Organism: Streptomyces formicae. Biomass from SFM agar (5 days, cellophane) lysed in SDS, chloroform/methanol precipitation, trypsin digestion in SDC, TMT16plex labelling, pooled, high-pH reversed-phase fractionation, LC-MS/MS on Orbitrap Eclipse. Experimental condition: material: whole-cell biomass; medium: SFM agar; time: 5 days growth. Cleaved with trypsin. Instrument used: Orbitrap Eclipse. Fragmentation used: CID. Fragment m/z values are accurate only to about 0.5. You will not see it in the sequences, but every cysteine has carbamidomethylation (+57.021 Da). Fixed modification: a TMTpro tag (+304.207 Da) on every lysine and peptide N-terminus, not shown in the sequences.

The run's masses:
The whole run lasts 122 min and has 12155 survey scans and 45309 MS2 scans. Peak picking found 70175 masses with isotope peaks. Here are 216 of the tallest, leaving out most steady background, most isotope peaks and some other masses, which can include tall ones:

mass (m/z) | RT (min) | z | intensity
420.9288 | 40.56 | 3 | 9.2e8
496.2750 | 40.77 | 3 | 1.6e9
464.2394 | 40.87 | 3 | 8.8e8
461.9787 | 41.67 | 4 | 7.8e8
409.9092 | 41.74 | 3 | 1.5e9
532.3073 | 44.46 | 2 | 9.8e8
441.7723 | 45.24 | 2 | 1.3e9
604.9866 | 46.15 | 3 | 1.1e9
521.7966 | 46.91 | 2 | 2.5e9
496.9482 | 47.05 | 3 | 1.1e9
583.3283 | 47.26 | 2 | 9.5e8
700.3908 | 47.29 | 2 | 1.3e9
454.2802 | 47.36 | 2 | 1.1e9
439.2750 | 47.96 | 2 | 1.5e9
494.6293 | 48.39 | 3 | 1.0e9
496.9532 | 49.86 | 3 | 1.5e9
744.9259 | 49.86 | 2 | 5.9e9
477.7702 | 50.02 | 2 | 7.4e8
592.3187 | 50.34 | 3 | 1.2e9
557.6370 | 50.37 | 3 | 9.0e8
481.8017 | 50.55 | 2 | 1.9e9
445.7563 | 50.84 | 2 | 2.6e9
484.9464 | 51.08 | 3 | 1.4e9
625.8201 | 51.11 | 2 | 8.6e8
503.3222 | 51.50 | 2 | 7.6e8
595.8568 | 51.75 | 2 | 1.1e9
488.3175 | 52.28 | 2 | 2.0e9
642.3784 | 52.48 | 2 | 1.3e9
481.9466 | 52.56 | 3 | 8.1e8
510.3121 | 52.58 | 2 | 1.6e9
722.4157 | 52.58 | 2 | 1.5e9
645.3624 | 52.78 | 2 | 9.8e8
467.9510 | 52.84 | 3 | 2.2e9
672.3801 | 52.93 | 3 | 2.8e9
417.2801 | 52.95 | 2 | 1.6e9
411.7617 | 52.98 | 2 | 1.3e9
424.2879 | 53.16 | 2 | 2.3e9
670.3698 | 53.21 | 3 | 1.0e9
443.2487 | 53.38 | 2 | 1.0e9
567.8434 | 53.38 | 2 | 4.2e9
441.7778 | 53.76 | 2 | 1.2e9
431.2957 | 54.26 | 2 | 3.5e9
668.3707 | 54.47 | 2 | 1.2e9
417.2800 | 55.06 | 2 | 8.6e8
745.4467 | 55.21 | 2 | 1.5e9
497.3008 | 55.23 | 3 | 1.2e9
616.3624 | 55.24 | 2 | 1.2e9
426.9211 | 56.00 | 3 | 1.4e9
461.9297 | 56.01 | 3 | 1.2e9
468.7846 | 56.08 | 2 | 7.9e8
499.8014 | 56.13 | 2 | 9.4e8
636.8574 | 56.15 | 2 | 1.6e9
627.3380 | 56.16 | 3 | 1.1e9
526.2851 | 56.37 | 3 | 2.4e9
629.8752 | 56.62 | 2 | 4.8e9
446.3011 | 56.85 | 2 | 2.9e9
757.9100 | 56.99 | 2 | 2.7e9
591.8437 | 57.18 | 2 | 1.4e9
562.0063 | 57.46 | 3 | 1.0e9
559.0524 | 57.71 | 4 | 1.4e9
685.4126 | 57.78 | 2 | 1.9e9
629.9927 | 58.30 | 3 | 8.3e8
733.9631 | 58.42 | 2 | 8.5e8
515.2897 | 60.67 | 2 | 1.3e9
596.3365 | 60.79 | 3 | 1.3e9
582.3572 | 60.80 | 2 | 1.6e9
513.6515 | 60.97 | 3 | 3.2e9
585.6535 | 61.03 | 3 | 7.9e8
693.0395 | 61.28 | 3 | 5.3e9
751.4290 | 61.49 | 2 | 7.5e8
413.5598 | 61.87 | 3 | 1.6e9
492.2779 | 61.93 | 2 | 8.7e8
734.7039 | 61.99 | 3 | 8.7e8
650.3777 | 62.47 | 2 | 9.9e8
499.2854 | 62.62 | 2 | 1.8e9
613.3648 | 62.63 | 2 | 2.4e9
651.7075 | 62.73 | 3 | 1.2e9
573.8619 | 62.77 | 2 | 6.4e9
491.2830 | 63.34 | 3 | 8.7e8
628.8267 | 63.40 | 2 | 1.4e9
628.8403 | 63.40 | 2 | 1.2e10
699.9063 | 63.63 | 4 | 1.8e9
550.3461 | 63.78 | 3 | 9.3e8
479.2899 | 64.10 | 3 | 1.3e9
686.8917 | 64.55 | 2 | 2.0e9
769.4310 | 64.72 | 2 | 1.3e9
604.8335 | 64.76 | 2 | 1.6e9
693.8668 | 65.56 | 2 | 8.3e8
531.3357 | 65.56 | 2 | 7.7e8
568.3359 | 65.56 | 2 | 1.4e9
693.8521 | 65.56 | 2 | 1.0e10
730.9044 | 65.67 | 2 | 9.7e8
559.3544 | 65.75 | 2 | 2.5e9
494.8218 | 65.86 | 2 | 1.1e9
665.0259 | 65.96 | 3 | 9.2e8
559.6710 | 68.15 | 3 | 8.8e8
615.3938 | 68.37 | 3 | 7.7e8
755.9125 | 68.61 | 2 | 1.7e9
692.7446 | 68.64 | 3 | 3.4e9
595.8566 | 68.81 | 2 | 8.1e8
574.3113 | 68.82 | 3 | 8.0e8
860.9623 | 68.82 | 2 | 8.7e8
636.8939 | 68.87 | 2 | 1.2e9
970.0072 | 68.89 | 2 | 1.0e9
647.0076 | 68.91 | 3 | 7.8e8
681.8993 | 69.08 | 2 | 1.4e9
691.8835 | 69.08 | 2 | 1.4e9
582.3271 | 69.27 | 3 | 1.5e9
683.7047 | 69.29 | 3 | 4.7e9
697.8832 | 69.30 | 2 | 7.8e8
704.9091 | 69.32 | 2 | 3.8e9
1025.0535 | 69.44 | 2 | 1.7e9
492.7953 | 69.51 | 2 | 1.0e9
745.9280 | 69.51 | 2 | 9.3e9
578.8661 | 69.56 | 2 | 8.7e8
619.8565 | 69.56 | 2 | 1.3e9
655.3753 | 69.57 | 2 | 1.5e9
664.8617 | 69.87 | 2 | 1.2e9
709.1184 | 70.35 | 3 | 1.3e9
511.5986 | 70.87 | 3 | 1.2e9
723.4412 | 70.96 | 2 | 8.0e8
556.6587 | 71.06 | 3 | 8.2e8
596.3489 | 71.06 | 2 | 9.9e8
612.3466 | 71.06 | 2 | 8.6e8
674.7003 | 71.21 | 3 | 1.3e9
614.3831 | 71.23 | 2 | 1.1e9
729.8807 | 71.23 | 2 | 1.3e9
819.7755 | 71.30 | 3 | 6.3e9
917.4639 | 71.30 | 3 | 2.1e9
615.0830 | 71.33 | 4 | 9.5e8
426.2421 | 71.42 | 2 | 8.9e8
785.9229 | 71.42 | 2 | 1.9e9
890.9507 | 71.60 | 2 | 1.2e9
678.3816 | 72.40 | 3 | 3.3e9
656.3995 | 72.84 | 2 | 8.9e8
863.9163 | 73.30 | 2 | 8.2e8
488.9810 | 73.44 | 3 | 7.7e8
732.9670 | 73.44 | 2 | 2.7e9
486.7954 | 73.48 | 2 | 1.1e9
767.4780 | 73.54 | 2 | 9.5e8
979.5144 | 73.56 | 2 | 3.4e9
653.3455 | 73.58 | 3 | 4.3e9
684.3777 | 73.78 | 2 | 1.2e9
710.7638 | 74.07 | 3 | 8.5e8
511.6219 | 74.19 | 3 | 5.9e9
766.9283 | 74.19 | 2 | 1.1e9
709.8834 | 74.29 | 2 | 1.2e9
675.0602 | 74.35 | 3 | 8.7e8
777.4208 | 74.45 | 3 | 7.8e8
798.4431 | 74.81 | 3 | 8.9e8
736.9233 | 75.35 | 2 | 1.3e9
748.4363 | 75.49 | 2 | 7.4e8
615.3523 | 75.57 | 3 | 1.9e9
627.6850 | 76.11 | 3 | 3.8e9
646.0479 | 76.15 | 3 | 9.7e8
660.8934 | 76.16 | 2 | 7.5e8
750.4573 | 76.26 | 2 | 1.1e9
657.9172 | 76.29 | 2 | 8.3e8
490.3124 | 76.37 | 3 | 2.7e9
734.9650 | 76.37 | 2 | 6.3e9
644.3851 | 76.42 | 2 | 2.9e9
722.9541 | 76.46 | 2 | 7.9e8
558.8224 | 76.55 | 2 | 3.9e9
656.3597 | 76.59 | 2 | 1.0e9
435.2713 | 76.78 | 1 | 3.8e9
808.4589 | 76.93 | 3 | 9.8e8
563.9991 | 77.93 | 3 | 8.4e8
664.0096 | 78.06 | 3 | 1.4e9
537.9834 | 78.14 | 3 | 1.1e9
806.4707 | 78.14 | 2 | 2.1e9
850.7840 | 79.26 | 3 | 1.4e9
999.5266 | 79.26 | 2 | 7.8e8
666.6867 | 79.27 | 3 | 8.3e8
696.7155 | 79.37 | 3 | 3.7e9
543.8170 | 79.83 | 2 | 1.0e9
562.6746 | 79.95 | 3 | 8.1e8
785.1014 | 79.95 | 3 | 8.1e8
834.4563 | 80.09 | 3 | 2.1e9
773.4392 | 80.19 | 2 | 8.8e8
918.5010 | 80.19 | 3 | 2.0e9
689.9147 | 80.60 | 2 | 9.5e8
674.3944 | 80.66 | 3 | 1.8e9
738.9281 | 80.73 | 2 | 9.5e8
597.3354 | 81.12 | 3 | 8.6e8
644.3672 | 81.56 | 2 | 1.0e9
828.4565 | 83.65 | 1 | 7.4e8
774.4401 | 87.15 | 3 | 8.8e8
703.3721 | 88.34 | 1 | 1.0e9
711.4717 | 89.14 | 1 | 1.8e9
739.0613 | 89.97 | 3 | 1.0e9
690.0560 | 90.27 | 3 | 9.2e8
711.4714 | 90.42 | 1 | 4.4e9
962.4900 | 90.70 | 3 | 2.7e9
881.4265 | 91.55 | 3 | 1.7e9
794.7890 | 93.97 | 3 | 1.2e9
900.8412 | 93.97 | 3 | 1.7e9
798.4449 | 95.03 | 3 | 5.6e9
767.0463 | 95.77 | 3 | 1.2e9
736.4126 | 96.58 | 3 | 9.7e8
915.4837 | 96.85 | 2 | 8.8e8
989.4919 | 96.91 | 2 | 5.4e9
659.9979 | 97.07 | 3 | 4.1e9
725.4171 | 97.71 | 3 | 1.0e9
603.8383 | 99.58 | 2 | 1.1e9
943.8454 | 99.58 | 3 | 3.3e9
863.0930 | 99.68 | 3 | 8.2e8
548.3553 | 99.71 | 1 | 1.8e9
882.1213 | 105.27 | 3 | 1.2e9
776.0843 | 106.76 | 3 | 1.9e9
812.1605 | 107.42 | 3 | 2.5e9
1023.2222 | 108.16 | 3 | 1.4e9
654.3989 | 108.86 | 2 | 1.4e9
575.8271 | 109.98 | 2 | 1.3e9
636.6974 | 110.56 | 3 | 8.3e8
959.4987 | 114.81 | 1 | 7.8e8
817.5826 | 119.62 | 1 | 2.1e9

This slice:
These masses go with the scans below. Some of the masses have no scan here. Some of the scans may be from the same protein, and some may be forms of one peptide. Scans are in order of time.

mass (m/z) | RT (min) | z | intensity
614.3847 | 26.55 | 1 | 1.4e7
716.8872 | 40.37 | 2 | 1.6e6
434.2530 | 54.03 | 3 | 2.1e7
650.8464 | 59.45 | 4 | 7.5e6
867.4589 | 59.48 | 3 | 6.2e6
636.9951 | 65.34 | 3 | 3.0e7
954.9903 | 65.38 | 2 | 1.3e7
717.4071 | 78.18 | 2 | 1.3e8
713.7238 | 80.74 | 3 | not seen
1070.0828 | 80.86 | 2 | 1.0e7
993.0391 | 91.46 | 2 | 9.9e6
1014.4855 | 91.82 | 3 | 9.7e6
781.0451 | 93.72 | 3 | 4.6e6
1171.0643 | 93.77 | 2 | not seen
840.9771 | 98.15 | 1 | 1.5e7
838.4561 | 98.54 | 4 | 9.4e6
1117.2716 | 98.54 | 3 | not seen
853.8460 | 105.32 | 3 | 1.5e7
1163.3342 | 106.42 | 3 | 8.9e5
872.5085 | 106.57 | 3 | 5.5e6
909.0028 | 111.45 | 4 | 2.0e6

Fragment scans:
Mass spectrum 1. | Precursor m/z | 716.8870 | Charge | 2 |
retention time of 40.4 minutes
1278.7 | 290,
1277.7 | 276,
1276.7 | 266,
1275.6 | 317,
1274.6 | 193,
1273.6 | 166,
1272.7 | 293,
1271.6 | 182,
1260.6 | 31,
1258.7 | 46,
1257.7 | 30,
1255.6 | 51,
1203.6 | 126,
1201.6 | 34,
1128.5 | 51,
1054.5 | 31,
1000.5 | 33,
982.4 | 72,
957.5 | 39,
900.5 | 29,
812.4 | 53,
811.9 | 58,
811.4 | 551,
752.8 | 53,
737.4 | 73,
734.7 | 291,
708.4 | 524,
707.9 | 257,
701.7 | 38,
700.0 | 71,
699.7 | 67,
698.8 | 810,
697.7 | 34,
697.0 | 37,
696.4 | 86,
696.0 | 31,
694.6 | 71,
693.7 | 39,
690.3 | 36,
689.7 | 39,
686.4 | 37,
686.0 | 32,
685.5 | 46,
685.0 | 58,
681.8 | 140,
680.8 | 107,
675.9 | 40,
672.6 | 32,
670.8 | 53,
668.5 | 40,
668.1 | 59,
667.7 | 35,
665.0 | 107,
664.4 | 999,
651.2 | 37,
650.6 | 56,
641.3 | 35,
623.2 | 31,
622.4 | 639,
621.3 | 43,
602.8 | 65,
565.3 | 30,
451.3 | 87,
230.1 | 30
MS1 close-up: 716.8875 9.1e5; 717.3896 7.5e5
Fragment annotation:
451.3 → y1 +K
565.3 → y2 +N
622.4 → y3 +G
737.4 → y4 +D
900.5 → y5 +Y
957.5 → y6 +G
696.4 → b4
811.4 → b5 +D
982.4 → b7 +GN
1054.5 → y7-NH3
707.9 → precursor-H2O 2+
Hits:
#1 GNGYDGNK (99%)

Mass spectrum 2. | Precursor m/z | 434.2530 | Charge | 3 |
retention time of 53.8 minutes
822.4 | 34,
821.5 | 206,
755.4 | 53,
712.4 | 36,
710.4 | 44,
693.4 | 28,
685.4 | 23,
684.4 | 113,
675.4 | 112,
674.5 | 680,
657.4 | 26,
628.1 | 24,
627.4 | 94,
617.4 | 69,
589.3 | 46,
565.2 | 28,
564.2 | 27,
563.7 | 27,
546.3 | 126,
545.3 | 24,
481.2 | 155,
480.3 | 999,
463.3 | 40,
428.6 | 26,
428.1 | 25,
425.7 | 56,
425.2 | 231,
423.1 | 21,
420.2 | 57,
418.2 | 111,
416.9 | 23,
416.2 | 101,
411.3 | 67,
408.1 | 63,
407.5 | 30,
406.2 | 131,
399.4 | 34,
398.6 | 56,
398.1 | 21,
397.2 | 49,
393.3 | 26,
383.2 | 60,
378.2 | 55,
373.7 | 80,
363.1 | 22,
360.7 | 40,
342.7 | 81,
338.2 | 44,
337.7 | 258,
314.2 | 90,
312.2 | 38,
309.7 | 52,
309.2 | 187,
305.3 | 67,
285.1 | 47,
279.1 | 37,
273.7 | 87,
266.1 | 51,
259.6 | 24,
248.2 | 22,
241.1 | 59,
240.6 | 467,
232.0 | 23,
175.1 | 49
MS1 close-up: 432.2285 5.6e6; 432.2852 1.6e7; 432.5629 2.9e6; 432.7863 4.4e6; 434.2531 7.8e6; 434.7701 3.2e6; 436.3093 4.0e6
Fragment annotation:
175.1 → y1 +R
312.2 → y2 +H
383.2 → y3 +A
480.3 → y4 +P
240.6 → y4 2+
627.4 → y5 +F
314.2 → y5 2+
684.4 → y6 +G
342.7 → y6 2+
755.4 → y7 +A
378.2 → y7 2+
418.2 → b1 +L
546.3 → b2 +Q
273.7 → b2 2+
617.4 → b3 +A
309.2 → b3 2+
674.5 → b4 +G
337.7 → b4 2+
821.5 → b5 +F
481.2 → y4 13C
675.4 → b4 13C
685.4 → y6 13C
822.4 → b5 13C
Hits:
#1 LQAGFPAHR (99%)

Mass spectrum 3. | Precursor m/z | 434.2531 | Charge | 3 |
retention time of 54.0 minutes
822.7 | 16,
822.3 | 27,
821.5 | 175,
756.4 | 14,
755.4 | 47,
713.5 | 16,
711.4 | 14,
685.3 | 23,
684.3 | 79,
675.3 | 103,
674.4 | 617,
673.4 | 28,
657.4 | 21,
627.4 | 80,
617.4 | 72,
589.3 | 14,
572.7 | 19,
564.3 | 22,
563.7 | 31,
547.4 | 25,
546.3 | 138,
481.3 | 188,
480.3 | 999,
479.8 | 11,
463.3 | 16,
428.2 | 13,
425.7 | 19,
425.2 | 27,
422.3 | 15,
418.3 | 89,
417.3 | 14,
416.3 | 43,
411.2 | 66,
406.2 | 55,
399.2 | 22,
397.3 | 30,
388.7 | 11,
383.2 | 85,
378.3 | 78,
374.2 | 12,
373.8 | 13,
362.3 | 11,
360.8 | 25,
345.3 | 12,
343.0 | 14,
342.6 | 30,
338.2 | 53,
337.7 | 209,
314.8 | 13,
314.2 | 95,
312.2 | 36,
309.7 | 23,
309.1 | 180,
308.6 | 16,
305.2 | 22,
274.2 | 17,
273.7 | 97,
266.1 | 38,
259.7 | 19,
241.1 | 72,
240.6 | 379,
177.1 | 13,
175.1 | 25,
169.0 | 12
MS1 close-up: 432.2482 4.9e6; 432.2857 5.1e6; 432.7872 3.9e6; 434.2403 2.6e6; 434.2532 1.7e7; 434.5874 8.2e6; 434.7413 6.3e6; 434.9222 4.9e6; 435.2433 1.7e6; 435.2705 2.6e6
The same precursor as scan 2 and at about the same time. The peaks in common include that scan's y4, y4 2+, y5, y5 2+, y6, y6 2+, y7 and y7 2+.
Fragment annotation:
175.1 → y1 +R
312.2 → y2 +H
383.2 → y3 +A
480.3 → y4 +P
240.6 → y4 2+
627.4 → y5 +F
314.2 → y5 2+
684.3 → y6 +G
342.6 → y6 2+
755.4 → y7 +A
378.3 → y7 2+
418.3 → b1 +L
546.3 → b2 +Q
273.7 → b2 2+
617.4 → b3 +A
309.1 → b3 2+
674.4 → b4 +G
337.7 → b4 2+
821.5 → b5 +F
411.2 → b5 2+
657.4 → b4-NH3
481.3 → y4 13C
547.4 → b2 13C
675.3 → b4 13C
685.3 → y6 13C
756.4 → y7 13C
822.3 → b5 13C
Hits:
#1 LQAGFPAHR (99%)

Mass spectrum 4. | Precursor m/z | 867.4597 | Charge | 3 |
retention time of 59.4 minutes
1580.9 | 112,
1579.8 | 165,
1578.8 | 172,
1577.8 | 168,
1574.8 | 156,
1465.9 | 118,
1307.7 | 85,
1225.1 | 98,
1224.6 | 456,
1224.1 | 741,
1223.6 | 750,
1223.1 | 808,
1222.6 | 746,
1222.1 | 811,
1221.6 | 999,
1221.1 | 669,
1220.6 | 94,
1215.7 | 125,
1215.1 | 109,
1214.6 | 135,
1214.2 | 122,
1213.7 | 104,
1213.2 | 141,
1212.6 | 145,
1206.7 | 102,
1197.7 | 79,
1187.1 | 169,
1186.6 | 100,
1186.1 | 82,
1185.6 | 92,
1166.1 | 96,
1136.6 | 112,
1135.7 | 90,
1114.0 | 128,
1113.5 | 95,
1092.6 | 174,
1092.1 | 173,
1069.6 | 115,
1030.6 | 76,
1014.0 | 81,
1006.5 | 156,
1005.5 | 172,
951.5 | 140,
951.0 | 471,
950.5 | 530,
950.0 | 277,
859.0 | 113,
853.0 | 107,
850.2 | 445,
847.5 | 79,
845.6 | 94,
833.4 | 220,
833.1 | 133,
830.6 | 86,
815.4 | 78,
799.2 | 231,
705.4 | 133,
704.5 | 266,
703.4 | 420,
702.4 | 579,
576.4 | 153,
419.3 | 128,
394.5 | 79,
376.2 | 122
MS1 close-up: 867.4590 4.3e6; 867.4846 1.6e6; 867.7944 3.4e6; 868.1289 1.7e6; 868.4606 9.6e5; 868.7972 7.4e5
Fragment annotation:
419.3 → y3 +FPR
702.4 → y6 +PGE
1113.5 → y18 2+
376.2 → b1 +A
576.4 → b3 +AE
1005.5 → b7
1136.6 → b8 +M
950.5 → b13 2+
Hits:
#1 AAEQTAEMGTTAKPGEFPR (90%)

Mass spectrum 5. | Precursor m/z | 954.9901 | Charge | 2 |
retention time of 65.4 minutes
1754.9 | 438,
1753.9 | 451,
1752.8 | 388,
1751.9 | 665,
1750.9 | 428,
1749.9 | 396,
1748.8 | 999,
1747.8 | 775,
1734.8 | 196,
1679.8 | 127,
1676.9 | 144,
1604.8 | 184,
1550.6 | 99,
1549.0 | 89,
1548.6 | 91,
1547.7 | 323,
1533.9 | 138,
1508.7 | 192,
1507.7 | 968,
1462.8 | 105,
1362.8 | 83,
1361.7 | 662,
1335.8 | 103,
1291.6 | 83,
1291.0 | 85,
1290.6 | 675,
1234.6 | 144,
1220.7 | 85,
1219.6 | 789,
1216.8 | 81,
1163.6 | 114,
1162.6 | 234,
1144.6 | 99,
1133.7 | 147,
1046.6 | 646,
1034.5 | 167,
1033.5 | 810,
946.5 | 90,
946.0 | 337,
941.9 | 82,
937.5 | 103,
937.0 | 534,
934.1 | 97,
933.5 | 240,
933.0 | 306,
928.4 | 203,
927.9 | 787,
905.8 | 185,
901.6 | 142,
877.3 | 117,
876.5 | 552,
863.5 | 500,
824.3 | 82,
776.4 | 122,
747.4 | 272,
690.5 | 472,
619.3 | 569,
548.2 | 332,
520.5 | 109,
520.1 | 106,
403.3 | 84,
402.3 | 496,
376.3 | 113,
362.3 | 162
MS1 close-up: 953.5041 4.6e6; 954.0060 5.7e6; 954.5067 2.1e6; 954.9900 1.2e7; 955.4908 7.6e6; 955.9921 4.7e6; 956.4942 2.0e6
Fragment annotation:
402.3 → y3 +LNR
776.4 → y7
863.5 → y8 +S
1033.5 → y10 +GI
1162.6 → y11 +E
1219.6 → y12 +G
1290.6 → y13 +A
1361.7 → y14 +A
1547.7 → y15 +W
362.3 → b1 +G
548.2 → b2 +W
619.3 → b3 +A
690.5 → b4 +A
747.4 → b5 +G
876.5 → b6 +E
933.5 → b7 +G
1046.6 → b8 +I
1133.7 → b9 +S
1234.6 → b10 +T
1335.8 → b11 +T
1507.7 → b13 +GD
1734.8 → b15 +LN
1144.6 → y11-H2O
520.5 → a2
946.0 → precursor-H2O 2+
403.3 → y3 13C
877.3 → b6 13C
1034.5 → y10 13C
1163.6 → y11 13C
1220.7 → y12 13C
1362.8 → y14 13C
1508.7 → b13 13C
1548.6 → y15 13C
Hits:
#1 GWAAGEGISTTGDLNR (99%)

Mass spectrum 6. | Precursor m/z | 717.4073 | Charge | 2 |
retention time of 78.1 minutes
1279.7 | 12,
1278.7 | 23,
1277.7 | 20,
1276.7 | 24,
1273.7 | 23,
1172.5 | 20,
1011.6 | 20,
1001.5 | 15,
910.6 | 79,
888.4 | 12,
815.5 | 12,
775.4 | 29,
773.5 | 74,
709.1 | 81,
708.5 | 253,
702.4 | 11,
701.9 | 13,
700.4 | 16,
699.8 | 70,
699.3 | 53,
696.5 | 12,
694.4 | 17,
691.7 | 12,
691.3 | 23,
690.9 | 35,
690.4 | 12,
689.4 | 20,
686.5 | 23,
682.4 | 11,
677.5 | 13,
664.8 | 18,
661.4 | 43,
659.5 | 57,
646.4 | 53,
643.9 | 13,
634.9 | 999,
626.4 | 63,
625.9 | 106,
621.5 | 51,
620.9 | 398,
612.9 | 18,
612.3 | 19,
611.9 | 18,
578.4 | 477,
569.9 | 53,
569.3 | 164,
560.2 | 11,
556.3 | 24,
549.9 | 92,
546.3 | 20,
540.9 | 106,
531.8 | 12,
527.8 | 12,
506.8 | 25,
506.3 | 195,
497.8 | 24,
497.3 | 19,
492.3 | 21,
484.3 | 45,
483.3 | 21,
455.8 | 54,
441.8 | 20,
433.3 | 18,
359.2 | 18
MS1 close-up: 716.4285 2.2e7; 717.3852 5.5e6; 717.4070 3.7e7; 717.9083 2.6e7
Fragment annotation:
661.4 → y6
775.4 → y7 +N
659.5 → b3 +QLL
773.5 → b4 +N
910.6 → b5 +H
455.8 → b5 2+
1011.6 → b6 +T
549.9 → b7 2+ +S
578.4 → b8 2+ +G
634.9 → b9 2+ +I
492.3 → y9-H2O 2+
540.9 → b7-H2O 2+
569.3 → b8-H2O 2+
625.9 → b9-H2O 2+
506.3 → y5-H2O or b6 2+
708.5 → precursor-H2O 2+
Hits:
#1 QLLNHTSGIF (98%)

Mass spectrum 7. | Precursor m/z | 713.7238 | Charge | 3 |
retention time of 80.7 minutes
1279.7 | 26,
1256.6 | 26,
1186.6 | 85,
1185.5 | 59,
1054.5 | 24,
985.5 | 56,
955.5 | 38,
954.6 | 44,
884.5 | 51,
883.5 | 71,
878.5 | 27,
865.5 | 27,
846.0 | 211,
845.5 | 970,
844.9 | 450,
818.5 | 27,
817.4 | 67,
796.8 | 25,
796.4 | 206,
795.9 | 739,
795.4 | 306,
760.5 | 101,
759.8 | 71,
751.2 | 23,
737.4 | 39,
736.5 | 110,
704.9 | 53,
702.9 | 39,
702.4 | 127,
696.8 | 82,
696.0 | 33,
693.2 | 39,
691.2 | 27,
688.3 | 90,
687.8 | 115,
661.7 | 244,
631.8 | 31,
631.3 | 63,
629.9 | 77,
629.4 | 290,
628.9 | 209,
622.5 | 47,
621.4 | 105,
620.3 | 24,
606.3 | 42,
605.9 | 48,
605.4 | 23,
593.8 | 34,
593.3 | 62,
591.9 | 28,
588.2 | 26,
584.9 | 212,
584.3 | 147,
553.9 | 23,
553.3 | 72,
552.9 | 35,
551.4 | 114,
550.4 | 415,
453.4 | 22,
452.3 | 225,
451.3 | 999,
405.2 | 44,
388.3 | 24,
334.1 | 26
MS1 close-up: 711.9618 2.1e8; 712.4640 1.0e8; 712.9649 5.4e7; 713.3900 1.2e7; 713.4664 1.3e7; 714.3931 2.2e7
Fragment annotation:
451.3 → y1 +K
550.4 → y2 +V
621.4 → y3 +A
736.5 → y4 +D
883.5 → y5 +F
954.6 → y6 +A
661.7 → y10 2+
702.4 → b5
817.4 → b6 +D
985.5 → b8 +PA
1185.5 → b10 +SI
593.3 → b10 2+
1256.6 → b11 +A
628.9 → b11 2+
759.8 → b13 2+ +FD
795.9 → b14 2+ +A
844.9 → b15 2+ +V
865.5 → y5-H2O
584.3 → b10-H2O 2+
452.3 → y1 13C
551.4 → y2 13C
622.5 → y3 13C
737.4 → y4 13C
818.5 → b6 13C
884.5 → y5 13C
Hits:
#1 GPEGGDPASIAFDAVK (99%)

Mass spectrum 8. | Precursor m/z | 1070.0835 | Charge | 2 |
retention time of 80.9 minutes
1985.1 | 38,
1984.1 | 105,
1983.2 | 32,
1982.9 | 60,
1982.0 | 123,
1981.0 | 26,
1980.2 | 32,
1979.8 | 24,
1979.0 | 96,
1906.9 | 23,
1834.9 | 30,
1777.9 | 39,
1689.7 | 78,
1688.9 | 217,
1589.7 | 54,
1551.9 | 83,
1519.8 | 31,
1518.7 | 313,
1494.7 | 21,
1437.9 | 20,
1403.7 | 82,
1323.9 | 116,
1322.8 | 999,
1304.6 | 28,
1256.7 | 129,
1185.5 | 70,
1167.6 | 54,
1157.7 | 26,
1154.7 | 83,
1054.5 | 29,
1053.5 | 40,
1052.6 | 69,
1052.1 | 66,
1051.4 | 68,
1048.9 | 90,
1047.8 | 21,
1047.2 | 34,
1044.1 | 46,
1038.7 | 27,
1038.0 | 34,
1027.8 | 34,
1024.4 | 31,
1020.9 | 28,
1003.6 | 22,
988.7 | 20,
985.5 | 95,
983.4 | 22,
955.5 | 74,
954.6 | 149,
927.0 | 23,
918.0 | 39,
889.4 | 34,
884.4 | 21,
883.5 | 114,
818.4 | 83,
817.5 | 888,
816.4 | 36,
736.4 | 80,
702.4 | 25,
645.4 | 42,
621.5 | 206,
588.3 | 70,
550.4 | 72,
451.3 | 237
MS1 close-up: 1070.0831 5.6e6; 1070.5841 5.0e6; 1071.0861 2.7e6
Same neutral mass as scan 7, in a different charge state and at about the same time. Recurring here: scan 7's b10, b11, y1, y2, y3, y4, y5 and y6.
Fragment annotation:
451.3 → y1 +K
550.4 → y2 +V
621.5 → y3 +A
736.4 → y4 +D
883.5 → y5 +F
954.6 → y6 +A
1154.7 → y8 +SI
1322.8 → y10 +PA
1437.9 → y11 +D
1494.7 → y12 +G
1551.9 → y13 +G
1777.9 → y15 +PE
889.4 → y15 2+
588.3 → b3 +GPE
645.4 → b4 +G
702.4 → b5 +G
817.5 → b6 +D
985.5 → b8 +PA
1185.5 → b10 +SI
1256.7 → b11 +A
1403.7 → b12 +F
1518.7 → b13 +D
1589.7 → b14 +A
1688.9 → b15 +V
1167.6 → b10-H2O
818.4 → b6 13C
884.4 → y5 13C
955.5 → y6 13C
1323.9 → y10 13C
1519.8 → b13 13C
1689.7 → b15 13C
Hits:
#1 GPEGGDPASIAFDAVK (99%)

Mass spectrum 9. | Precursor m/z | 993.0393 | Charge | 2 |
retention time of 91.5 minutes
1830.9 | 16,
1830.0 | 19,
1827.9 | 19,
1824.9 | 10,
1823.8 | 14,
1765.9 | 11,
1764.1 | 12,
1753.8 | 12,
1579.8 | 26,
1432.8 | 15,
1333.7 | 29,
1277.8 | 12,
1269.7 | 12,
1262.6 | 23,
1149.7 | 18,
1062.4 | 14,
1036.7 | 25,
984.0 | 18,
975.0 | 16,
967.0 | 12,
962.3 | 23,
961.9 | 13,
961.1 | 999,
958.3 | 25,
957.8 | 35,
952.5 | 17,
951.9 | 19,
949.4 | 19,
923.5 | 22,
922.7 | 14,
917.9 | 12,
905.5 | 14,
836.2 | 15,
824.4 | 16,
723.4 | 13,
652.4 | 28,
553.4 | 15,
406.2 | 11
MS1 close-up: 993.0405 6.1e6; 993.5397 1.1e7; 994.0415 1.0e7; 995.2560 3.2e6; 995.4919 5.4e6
Fragment annotation:
1262.6 → y11
1333.7 → y12 +A
1579.8 → y14 +FV
406.2 → b1 +T
553.4 → b2 +F
652.4 → b3 +V
824.4 → b5 +AT
923.5 → b6 +V
1036.7 → b7 +L
1149.7 → b8 +L
1277.8 → b9 +Q
905.5 → b6-H2O
Hits:
#1 TFVATVLLQM[Oxidation]EAEGR (99%)

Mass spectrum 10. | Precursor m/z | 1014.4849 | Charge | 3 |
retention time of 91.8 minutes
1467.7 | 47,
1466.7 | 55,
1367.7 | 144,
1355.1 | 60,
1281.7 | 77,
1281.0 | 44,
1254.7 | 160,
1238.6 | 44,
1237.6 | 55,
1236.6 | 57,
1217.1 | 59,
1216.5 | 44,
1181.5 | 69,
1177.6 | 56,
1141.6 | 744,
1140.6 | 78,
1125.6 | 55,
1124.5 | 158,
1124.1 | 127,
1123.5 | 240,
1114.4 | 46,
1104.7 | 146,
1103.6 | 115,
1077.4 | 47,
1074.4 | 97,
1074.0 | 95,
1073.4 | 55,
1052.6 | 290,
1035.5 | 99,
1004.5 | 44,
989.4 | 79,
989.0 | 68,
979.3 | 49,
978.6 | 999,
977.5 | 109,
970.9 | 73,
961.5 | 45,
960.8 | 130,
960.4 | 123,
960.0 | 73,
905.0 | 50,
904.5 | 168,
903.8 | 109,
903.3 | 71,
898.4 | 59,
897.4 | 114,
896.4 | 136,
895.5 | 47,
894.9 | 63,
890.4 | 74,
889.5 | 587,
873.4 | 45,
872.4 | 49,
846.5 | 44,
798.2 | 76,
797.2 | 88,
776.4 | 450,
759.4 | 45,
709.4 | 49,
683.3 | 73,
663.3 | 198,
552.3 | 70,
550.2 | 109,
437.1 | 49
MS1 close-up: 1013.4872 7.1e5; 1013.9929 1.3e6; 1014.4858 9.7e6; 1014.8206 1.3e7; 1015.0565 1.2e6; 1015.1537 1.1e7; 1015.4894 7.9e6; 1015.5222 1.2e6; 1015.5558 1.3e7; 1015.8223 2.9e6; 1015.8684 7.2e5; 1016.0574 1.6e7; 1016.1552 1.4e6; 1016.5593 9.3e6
Fragment annotation:
797.2 → y6
896.4 → y7 +V
1123.5 → y10 +GGI
1236.6 → y11 +L
1004.5 → b6
1103.6 → b7 +V
552.3 → b7 2+
960.4 → b14 2+
1074.0 → b17 2+ +GGI
960.8 → y17-H2O 2+
709.4 → b4-H2O
872.4 → b5-H2O
1237.6 → y11 13C
Hits:
#1 HTLAYNVN[Deamidated]GDWNDLGGIVDAEFCR (40%)
#2 HTLAYNVNGDWN[Deamidated]DLGGIVDAEFCR (35%)
The peaks do not settle the modification site.

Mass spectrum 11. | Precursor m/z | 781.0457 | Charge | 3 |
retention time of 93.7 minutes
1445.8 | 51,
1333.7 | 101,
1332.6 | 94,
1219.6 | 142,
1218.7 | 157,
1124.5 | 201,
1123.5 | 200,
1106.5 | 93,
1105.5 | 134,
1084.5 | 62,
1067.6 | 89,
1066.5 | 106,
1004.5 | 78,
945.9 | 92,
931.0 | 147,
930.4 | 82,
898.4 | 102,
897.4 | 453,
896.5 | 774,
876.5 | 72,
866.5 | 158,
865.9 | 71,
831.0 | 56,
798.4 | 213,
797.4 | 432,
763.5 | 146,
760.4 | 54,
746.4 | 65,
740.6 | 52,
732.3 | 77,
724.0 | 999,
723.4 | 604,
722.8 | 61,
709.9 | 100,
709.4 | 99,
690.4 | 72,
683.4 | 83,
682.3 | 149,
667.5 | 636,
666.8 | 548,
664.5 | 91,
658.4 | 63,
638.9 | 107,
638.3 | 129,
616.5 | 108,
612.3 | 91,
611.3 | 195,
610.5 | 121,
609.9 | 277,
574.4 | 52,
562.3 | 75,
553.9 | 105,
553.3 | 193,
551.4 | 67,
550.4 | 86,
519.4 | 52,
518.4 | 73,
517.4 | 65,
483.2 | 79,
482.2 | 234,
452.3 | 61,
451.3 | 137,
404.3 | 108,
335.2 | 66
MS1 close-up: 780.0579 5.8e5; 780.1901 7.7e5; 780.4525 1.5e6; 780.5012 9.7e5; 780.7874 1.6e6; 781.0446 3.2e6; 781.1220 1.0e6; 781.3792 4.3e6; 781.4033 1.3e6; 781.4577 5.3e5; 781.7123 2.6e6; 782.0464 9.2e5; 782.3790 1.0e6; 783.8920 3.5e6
Fragment annotation:
335.2 → y2 +CR
482.2 → y3 +F
611.3 → y4 +E
682.3 → y5 +A
797.4 → y6 +D
896.5 → y7 +V
1066.5 → y9 +GI
1123.5 → y10 +G
562.3 → y10 2+
404.3 → b1 +V
518.4 → b2 +N
690.4 → b4 +GD
876.5 → b5 +W
1105.5 → b7 +ND
1218.7 → b8 +L
638.3 → b9 2+ +G
1332.6 → b10 +G
666.8 → b10 2+
1445.8 → b11 +I
723.4 → b11 2+
865.9 → b14 2+ +VDA
930.4 → b15 2+ +E
1084.5 → b17 2+ +FC
553.3 → y10-H2O 2+ or b7 2+
609.9 → y11-H2O 2+ or b8 2+
483.2 → y3 13C
612.3 → y4 13C
683.4 → y5 13C
798.4 → y6 13C
897.4 → y7 13C
1067.6 → y9 13C
1106.5 → b7 13C
1219.6 → b8 13C
Hits:
#1 VNGDWNDLGGIVDAEFCR (99%)

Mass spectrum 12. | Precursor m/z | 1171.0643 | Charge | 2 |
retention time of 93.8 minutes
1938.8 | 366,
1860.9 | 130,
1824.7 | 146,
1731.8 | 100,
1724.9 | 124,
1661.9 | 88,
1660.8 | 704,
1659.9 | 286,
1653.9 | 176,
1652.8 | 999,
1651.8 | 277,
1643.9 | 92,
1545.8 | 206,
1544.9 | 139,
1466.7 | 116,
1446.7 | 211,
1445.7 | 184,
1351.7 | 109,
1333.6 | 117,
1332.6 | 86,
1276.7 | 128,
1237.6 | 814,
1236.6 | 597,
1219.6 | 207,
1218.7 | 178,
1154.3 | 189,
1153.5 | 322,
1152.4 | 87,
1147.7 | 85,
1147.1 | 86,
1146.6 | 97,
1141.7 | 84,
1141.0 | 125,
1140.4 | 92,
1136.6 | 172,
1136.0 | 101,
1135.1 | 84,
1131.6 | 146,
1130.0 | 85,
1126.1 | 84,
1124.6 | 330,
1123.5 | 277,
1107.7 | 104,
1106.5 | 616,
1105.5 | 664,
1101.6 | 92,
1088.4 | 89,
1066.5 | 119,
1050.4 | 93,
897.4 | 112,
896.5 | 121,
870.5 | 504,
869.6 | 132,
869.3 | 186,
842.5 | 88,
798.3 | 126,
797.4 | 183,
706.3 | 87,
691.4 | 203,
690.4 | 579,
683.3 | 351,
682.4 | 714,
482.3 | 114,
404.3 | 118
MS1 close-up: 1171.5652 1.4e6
The same neutral mass as scan 11, in a different charge state and at about the same time. Recurring here: that scan's b10, b11, y3, y5, y6, y7, y9 and y10.
Fragment annotation:
482.3 → y3 +FCR
682.4 → y5 +AE
797.4 → y6 +D
896.5 → y7 +V
1066.5 → y9 +GI
1123.5 → y10 +G
1236.6 → y11 +L
1351.7 → y12 +D
1651.8 → y14 +WN
404.3 → b1 +V
690.4 → b4 +NGD
1105.5 → b7 +WND
1218.7 → b8 +L
1332.6 → b10 +GG
1445.7 → b11 +I
1544.9 → b12 +V
1659.9 → b13 +D
1219.6 → y11-NH3
1333.6 → y12-H2O
1088.4 → b7-NH3
683.3 → y5 13C
691.4 → b4 13C
Hits:
#1 VNGDWNDLGGIVDAEFCR (99%)

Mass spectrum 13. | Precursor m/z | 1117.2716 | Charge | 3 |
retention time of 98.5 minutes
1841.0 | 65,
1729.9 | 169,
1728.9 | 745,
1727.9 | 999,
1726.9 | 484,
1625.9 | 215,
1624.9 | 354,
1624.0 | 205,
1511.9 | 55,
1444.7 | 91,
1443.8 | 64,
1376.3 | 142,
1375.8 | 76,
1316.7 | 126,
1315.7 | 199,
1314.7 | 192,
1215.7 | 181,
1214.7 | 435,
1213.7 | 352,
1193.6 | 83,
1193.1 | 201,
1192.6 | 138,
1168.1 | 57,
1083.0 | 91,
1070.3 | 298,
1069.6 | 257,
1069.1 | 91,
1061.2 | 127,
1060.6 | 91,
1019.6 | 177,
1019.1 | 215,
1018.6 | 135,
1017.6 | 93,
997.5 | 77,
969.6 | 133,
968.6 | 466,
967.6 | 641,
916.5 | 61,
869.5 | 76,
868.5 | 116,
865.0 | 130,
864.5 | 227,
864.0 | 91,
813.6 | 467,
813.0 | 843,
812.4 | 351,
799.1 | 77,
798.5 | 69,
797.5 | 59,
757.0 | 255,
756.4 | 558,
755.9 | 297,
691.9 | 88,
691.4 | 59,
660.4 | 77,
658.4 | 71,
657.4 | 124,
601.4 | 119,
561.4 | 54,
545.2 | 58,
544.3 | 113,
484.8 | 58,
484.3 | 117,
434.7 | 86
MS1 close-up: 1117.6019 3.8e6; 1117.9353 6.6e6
Fragment annotation:
544.3 → y4
601.4 → y5 +G
916.5 → y8 +SID
1017.6 → y9 +T
1213.7 → y11 +PV
1314.7 → y12 +T
1443.8 → y13 +E
1726.9 → y15 +PW
864.0 → y15 2+
1070.3 → y19 2+
1192.6 → y21 2+ +PF
561.4 → b3 +AGQ
660.4 → b4 +V
797.5 → b5 +H
868.5 → b6 +A
434.7 → b6 2+
967.6 → b7 +V
484.3 → b7 2+
691.4 → b11 2+
755.9 → b12 2+ +E
1624.0 → b13 +I
1018.6 → b16 2+ +PWE
1069.1 → b17 2+ +T
812.4 → b13 2+ or y7-NH3
1060.6 → b17-NH3 2+ or b17-H2O 2+
869.5 → b6 13C
968.6 → b7 13C
1315.7 → y12 13C
Hits:
#1 AGQVHAVPFGLEIPWETPVTSIDGQQLR (99%)

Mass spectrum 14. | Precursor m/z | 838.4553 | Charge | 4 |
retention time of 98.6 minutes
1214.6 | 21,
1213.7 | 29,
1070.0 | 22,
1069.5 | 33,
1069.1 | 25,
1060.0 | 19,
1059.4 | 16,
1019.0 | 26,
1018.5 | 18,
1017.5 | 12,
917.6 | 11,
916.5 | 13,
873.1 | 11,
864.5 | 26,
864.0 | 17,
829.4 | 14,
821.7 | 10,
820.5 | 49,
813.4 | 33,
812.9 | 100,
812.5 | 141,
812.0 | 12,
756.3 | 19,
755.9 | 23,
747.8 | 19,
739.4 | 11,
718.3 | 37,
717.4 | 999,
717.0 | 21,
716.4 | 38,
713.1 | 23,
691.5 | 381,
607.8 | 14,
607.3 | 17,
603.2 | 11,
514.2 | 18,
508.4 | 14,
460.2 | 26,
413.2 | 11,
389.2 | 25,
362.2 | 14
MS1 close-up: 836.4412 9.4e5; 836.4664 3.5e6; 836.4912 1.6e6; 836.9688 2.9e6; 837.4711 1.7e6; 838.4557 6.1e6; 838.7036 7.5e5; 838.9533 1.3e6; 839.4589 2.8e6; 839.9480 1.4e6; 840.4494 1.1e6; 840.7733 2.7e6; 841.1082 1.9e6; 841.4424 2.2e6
Fragment annotation:
716.4 → y6
1213.7 → y11
691.5 → b11 2+
755.9 → b12 2+ +E
812.9 → b13 2+ +I
1069.1 → b17 2+
1214.6 → y11 13C
Hits:
#1 AGQVHAVPFGLEIPWETPVTSIDGQQLR picked at isotope +1 (90%)

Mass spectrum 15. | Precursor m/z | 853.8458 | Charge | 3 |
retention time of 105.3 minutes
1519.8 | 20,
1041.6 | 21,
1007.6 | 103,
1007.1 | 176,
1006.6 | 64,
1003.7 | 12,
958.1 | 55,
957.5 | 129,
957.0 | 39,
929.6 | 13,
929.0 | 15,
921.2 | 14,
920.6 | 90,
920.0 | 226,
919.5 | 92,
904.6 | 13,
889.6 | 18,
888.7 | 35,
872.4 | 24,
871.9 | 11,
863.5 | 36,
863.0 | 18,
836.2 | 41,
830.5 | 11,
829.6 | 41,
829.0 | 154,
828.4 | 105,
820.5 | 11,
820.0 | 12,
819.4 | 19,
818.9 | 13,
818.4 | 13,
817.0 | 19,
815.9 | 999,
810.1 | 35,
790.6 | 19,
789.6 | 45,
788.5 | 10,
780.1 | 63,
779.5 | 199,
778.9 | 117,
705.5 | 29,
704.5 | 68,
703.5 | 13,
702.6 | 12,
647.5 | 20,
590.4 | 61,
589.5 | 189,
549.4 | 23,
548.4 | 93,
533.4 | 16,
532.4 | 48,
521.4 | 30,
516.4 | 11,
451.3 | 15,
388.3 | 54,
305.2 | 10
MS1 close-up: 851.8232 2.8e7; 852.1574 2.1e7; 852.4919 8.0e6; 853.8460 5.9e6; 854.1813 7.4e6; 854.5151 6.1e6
Fragment annotation:
548.4 → y2 +KP
704.5 → y4 +GV
815.9 → y13 2+
828.4 → b13 2+
957.5 → b16 2+ +SLG
1007.1 → b17 2+ +V
919.5 → b15-H2O 2+
549.4 → y2 13C
705.5 → y4 13C
Hits:
#1 VVVLDVGELDNVVSLGVKP (90%)

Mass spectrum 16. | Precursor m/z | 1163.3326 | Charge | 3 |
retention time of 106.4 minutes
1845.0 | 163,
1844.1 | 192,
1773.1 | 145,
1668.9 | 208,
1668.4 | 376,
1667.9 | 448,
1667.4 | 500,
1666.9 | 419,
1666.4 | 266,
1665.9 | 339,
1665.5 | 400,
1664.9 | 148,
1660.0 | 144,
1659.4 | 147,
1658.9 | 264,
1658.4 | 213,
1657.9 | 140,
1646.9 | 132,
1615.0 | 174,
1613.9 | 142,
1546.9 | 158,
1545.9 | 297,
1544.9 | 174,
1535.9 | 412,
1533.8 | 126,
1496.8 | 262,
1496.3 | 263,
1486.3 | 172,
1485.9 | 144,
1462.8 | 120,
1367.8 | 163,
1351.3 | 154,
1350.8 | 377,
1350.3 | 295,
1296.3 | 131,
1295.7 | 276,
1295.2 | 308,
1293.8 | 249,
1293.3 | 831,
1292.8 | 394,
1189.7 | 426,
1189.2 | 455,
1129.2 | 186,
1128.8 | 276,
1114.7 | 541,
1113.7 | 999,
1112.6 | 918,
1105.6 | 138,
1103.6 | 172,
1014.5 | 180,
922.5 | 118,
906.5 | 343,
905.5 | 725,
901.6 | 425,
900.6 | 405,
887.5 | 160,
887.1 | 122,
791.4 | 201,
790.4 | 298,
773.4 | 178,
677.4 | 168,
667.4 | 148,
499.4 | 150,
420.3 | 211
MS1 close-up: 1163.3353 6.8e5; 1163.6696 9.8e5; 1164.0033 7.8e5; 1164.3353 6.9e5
Fragment annotation:
900.6 → y8
1112.6 → y10 +PD
1544.9 → y11 +K
1657.9 → y12 +L
1773.1 → y13 +N[Deamidated]
887.1 → y13 2+
1844.1 → y14 +A
922.5 → y14 2+
1014.5 → y16 2+ +AI
1292.8 → y21 2+
1350.3 → y22 2+ +N
420.3 → b1 +D
677.4 → b4 +VGT
790.4 → b5 +I
1295.2 → b19 2+
1845.0 → y14 13C
Hits:
#1 DVGTINSLNLEAIAN[Deamidated]LKPDLILGSELR (25%)

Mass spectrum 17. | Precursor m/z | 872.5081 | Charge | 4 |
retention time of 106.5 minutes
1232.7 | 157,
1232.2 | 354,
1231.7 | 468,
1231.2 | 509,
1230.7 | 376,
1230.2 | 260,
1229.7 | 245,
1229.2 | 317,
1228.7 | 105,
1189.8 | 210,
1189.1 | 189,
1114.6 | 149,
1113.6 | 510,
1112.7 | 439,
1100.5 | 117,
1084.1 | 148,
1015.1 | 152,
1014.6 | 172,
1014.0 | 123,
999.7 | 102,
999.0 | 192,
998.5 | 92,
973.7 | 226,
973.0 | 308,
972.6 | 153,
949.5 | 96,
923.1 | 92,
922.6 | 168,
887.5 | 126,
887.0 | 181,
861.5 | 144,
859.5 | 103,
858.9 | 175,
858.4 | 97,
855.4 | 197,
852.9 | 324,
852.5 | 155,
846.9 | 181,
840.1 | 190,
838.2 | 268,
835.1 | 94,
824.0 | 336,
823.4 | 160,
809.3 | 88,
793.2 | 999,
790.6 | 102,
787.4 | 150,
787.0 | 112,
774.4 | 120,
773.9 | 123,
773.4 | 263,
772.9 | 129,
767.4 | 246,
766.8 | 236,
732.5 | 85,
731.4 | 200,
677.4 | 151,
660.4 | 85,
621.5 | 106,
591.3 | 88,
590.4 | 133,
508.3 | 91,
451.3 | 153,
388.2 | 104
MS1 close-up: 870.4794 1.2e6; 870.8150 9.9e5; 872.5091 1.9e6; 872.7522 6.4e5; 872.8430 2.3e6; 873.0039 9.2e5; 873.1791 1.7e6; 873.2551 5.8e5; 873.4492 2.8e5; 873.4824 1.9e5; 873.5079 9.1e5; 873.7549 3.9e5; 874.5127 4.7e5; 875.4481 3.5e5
Fragment annotation:
787.4 → y7
1112.7 → y10 +PDL
1014.6 → y16 2+
677.4 → b4
790.6 → b5 +I
858.4 → b14 2+
998.5 → y9-NH3
887.5 → b6-NH3
Hits:
#1 DVGTINSLNLEAIANLKPDLILGSELR (75%)

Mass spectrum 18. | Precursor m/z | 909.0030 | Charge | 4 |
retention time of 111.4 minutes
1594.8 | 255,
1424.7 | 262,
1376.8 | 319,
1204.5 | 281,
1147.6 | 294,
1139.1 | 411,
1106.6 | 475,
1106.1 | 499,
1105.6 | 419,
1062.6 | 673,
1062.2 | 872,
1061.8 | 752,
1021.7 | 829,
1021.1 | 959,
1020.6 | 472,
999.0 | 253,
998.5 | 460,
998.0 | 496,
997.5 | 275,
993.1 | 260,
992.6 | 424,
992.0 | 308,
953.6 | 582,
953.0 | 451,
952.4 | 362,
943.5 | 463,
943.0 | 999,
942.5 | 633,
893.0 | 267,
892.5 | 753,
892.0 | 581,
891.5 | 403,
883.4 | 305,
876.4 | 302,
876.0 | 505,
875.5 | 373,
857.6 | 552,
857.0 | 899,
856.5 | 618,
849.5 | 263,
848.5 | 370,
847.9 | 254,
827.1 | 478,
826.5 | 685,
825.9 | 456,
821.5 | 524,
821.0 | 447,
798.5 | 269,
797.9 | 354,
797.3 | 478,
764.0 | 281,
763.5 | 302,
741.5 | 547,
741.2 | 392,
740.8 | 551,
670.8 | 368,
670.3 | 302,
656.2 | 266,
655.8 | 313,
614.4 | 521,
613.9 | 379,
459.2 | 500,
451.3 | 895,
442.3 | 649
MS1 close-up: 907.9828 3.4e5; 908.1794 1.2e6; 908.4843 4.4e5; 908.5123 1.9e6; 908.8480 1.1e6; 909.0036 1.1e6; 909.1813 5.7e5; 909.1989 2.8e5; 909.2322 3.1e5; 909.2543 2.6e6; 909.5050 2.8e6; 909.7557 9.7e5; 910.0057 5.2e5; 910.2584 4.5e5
Fragment annotation:
451.3 → y1 +K
883.4 → y2 +K
764.0 → y8 2+
943.0 → y12 2+
992.6 → y13 2+ +V
1020.6 → y14 2+ +G
1106.1 → y16 2+ +GL
825.9 → b12 2+
876.0 → b13 2+ +V
997.5 → b16 2+ +TAA
1204.5 → b20 2+
1147.6 → b7 or b19 2+
Hits:
#1 DVPDETWYLGLGVTAADSVLDDLKK (99%)

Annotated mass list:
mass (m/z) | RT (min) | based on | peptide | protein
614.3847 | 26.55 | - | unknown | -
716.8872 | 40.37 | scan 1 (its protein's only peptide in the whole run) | GNGYDGNK | D-alanyl-D-alanine carboxypeptidase (A0A291QJL3) (rests on one peptide)
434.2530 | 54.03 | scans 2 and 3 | LQAGFPAHR | D-alanyl-D-alanine carboxypeptidase (A0A291Q7J8)
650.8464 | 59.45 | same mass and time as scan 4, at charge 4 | AAEQTAEMGTTAKPGEFPR | Iron(III) dicitrate transport system, periplasmic iron-binding protein FecB (A0A291Q6N9)
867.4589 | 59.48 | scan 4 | AAEQTAEMGTTAKPGEFPR | Iron(III) dicitrate transport system, periplasmic iron-binding protein FecB (A0A291Q6N9)
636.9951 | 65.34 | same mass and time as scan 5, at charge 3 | GWAAGEGISTTGDLNR | D-alanyl-D-alanine carboxypeptidase (A0A291Q7J8)
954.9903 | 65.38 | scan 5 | GWAAGEGISTTGDLNR | D-alanyl-D-alanine carboxypeptidase (A0A291Q7J8)
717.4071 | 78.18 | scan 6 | QLLNHTSGIF | D-alanyl-D-alanine carboxypeptidase (A0A291Q7J8)
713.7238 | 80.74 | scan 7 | GPEGGDPASIAFDAVK | ftsY
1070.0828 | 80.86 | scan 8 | GPEGGDPASIAFDAVK | ftsY
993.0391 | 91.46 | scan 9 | TFVATVLLQM[Oxidation]EAEGR | D-alanyl-D-alanine carboxypeptidase (A0A291Q7J8)
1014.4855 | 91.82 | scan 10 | HTLAYNVN[Deamidated]GDWNDLGGIVDAEFCR (only a guess) | D-alanyl-D-alanine carboxypeptidase (A0A291Q7J8), if the peptide is right
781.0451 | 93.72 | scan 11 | VNGDWNDLGGIVDAEFCR | D-alanyl-D-alanine carboxypeptidase (A0A291Q7J8)
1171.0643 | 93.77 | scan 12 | VNGDWNDLGGIVDAEFCR | D-alanyl-D-alanine carboxypeptidase (A0A291Q7J8)
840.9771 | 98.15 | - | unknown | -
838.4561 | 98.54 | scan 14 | AGQVHAVPFGLEIPWETPVTSIDGQQLR picked at isotope +1 | Putative sporulation-control protein (A0A291Q5K7)
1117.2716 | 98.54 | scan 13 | AGQVHAVPFGLEIPWETPVTSIDGQQLR | Putative sporulation-control protein (A0A291Q5K7)
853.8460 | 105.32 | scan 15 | VVVLDVGELDNVVSLGVKP | Iron(III) dicitrate transport system, periplasmic iron-binding protein FecB (A0A291Q6N9)
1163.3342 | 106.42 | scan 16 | DVGTINSLNLEAIAN[Deamidated]LKPDLILGSELR (only a guess) | Iron(III) dicitrate transport system, periplasmic iron-binding protein FecB (A0A291Q6N9), if the peptide is right
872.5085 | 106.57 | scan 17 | DVGTINSLNLEAIANLKPDLILGSELR (uncertain) | Iron(III) dicitrate transport system, periplasmic iron-binding protein FecB (A0A291Q6N9), if the peptide is right
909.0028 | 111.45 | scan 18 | DVPDETWYLGLGVTAADSVLDDLKK | Iron(III) dicitrate transport system, periplasmic iron-binding protein FecB (A0A291Q6N9)

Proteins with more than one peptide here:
- Scans 2, 3, 5, 6, 9, 11 and 12: 5 peptides of D-alanyl-D-alanine carboxypeptidase (KY5_2683c, A0A291Q7J8). These scans cover residues 94-108, 137-146, 159-167, 272-287 and 364-381 of its 396 residues. Scan 10 may belong here too.
- Scans 4, 15 and 18: 3 peptides of Iron(III) dicitrate transport system, periplasmic iron-binding protein FecB (KY5_2361c, A0A291Q6N9). These scans cover residues 60-78, 96-114 and 326-350 of its 353 residues. Scans 16 and 17 may belong here too.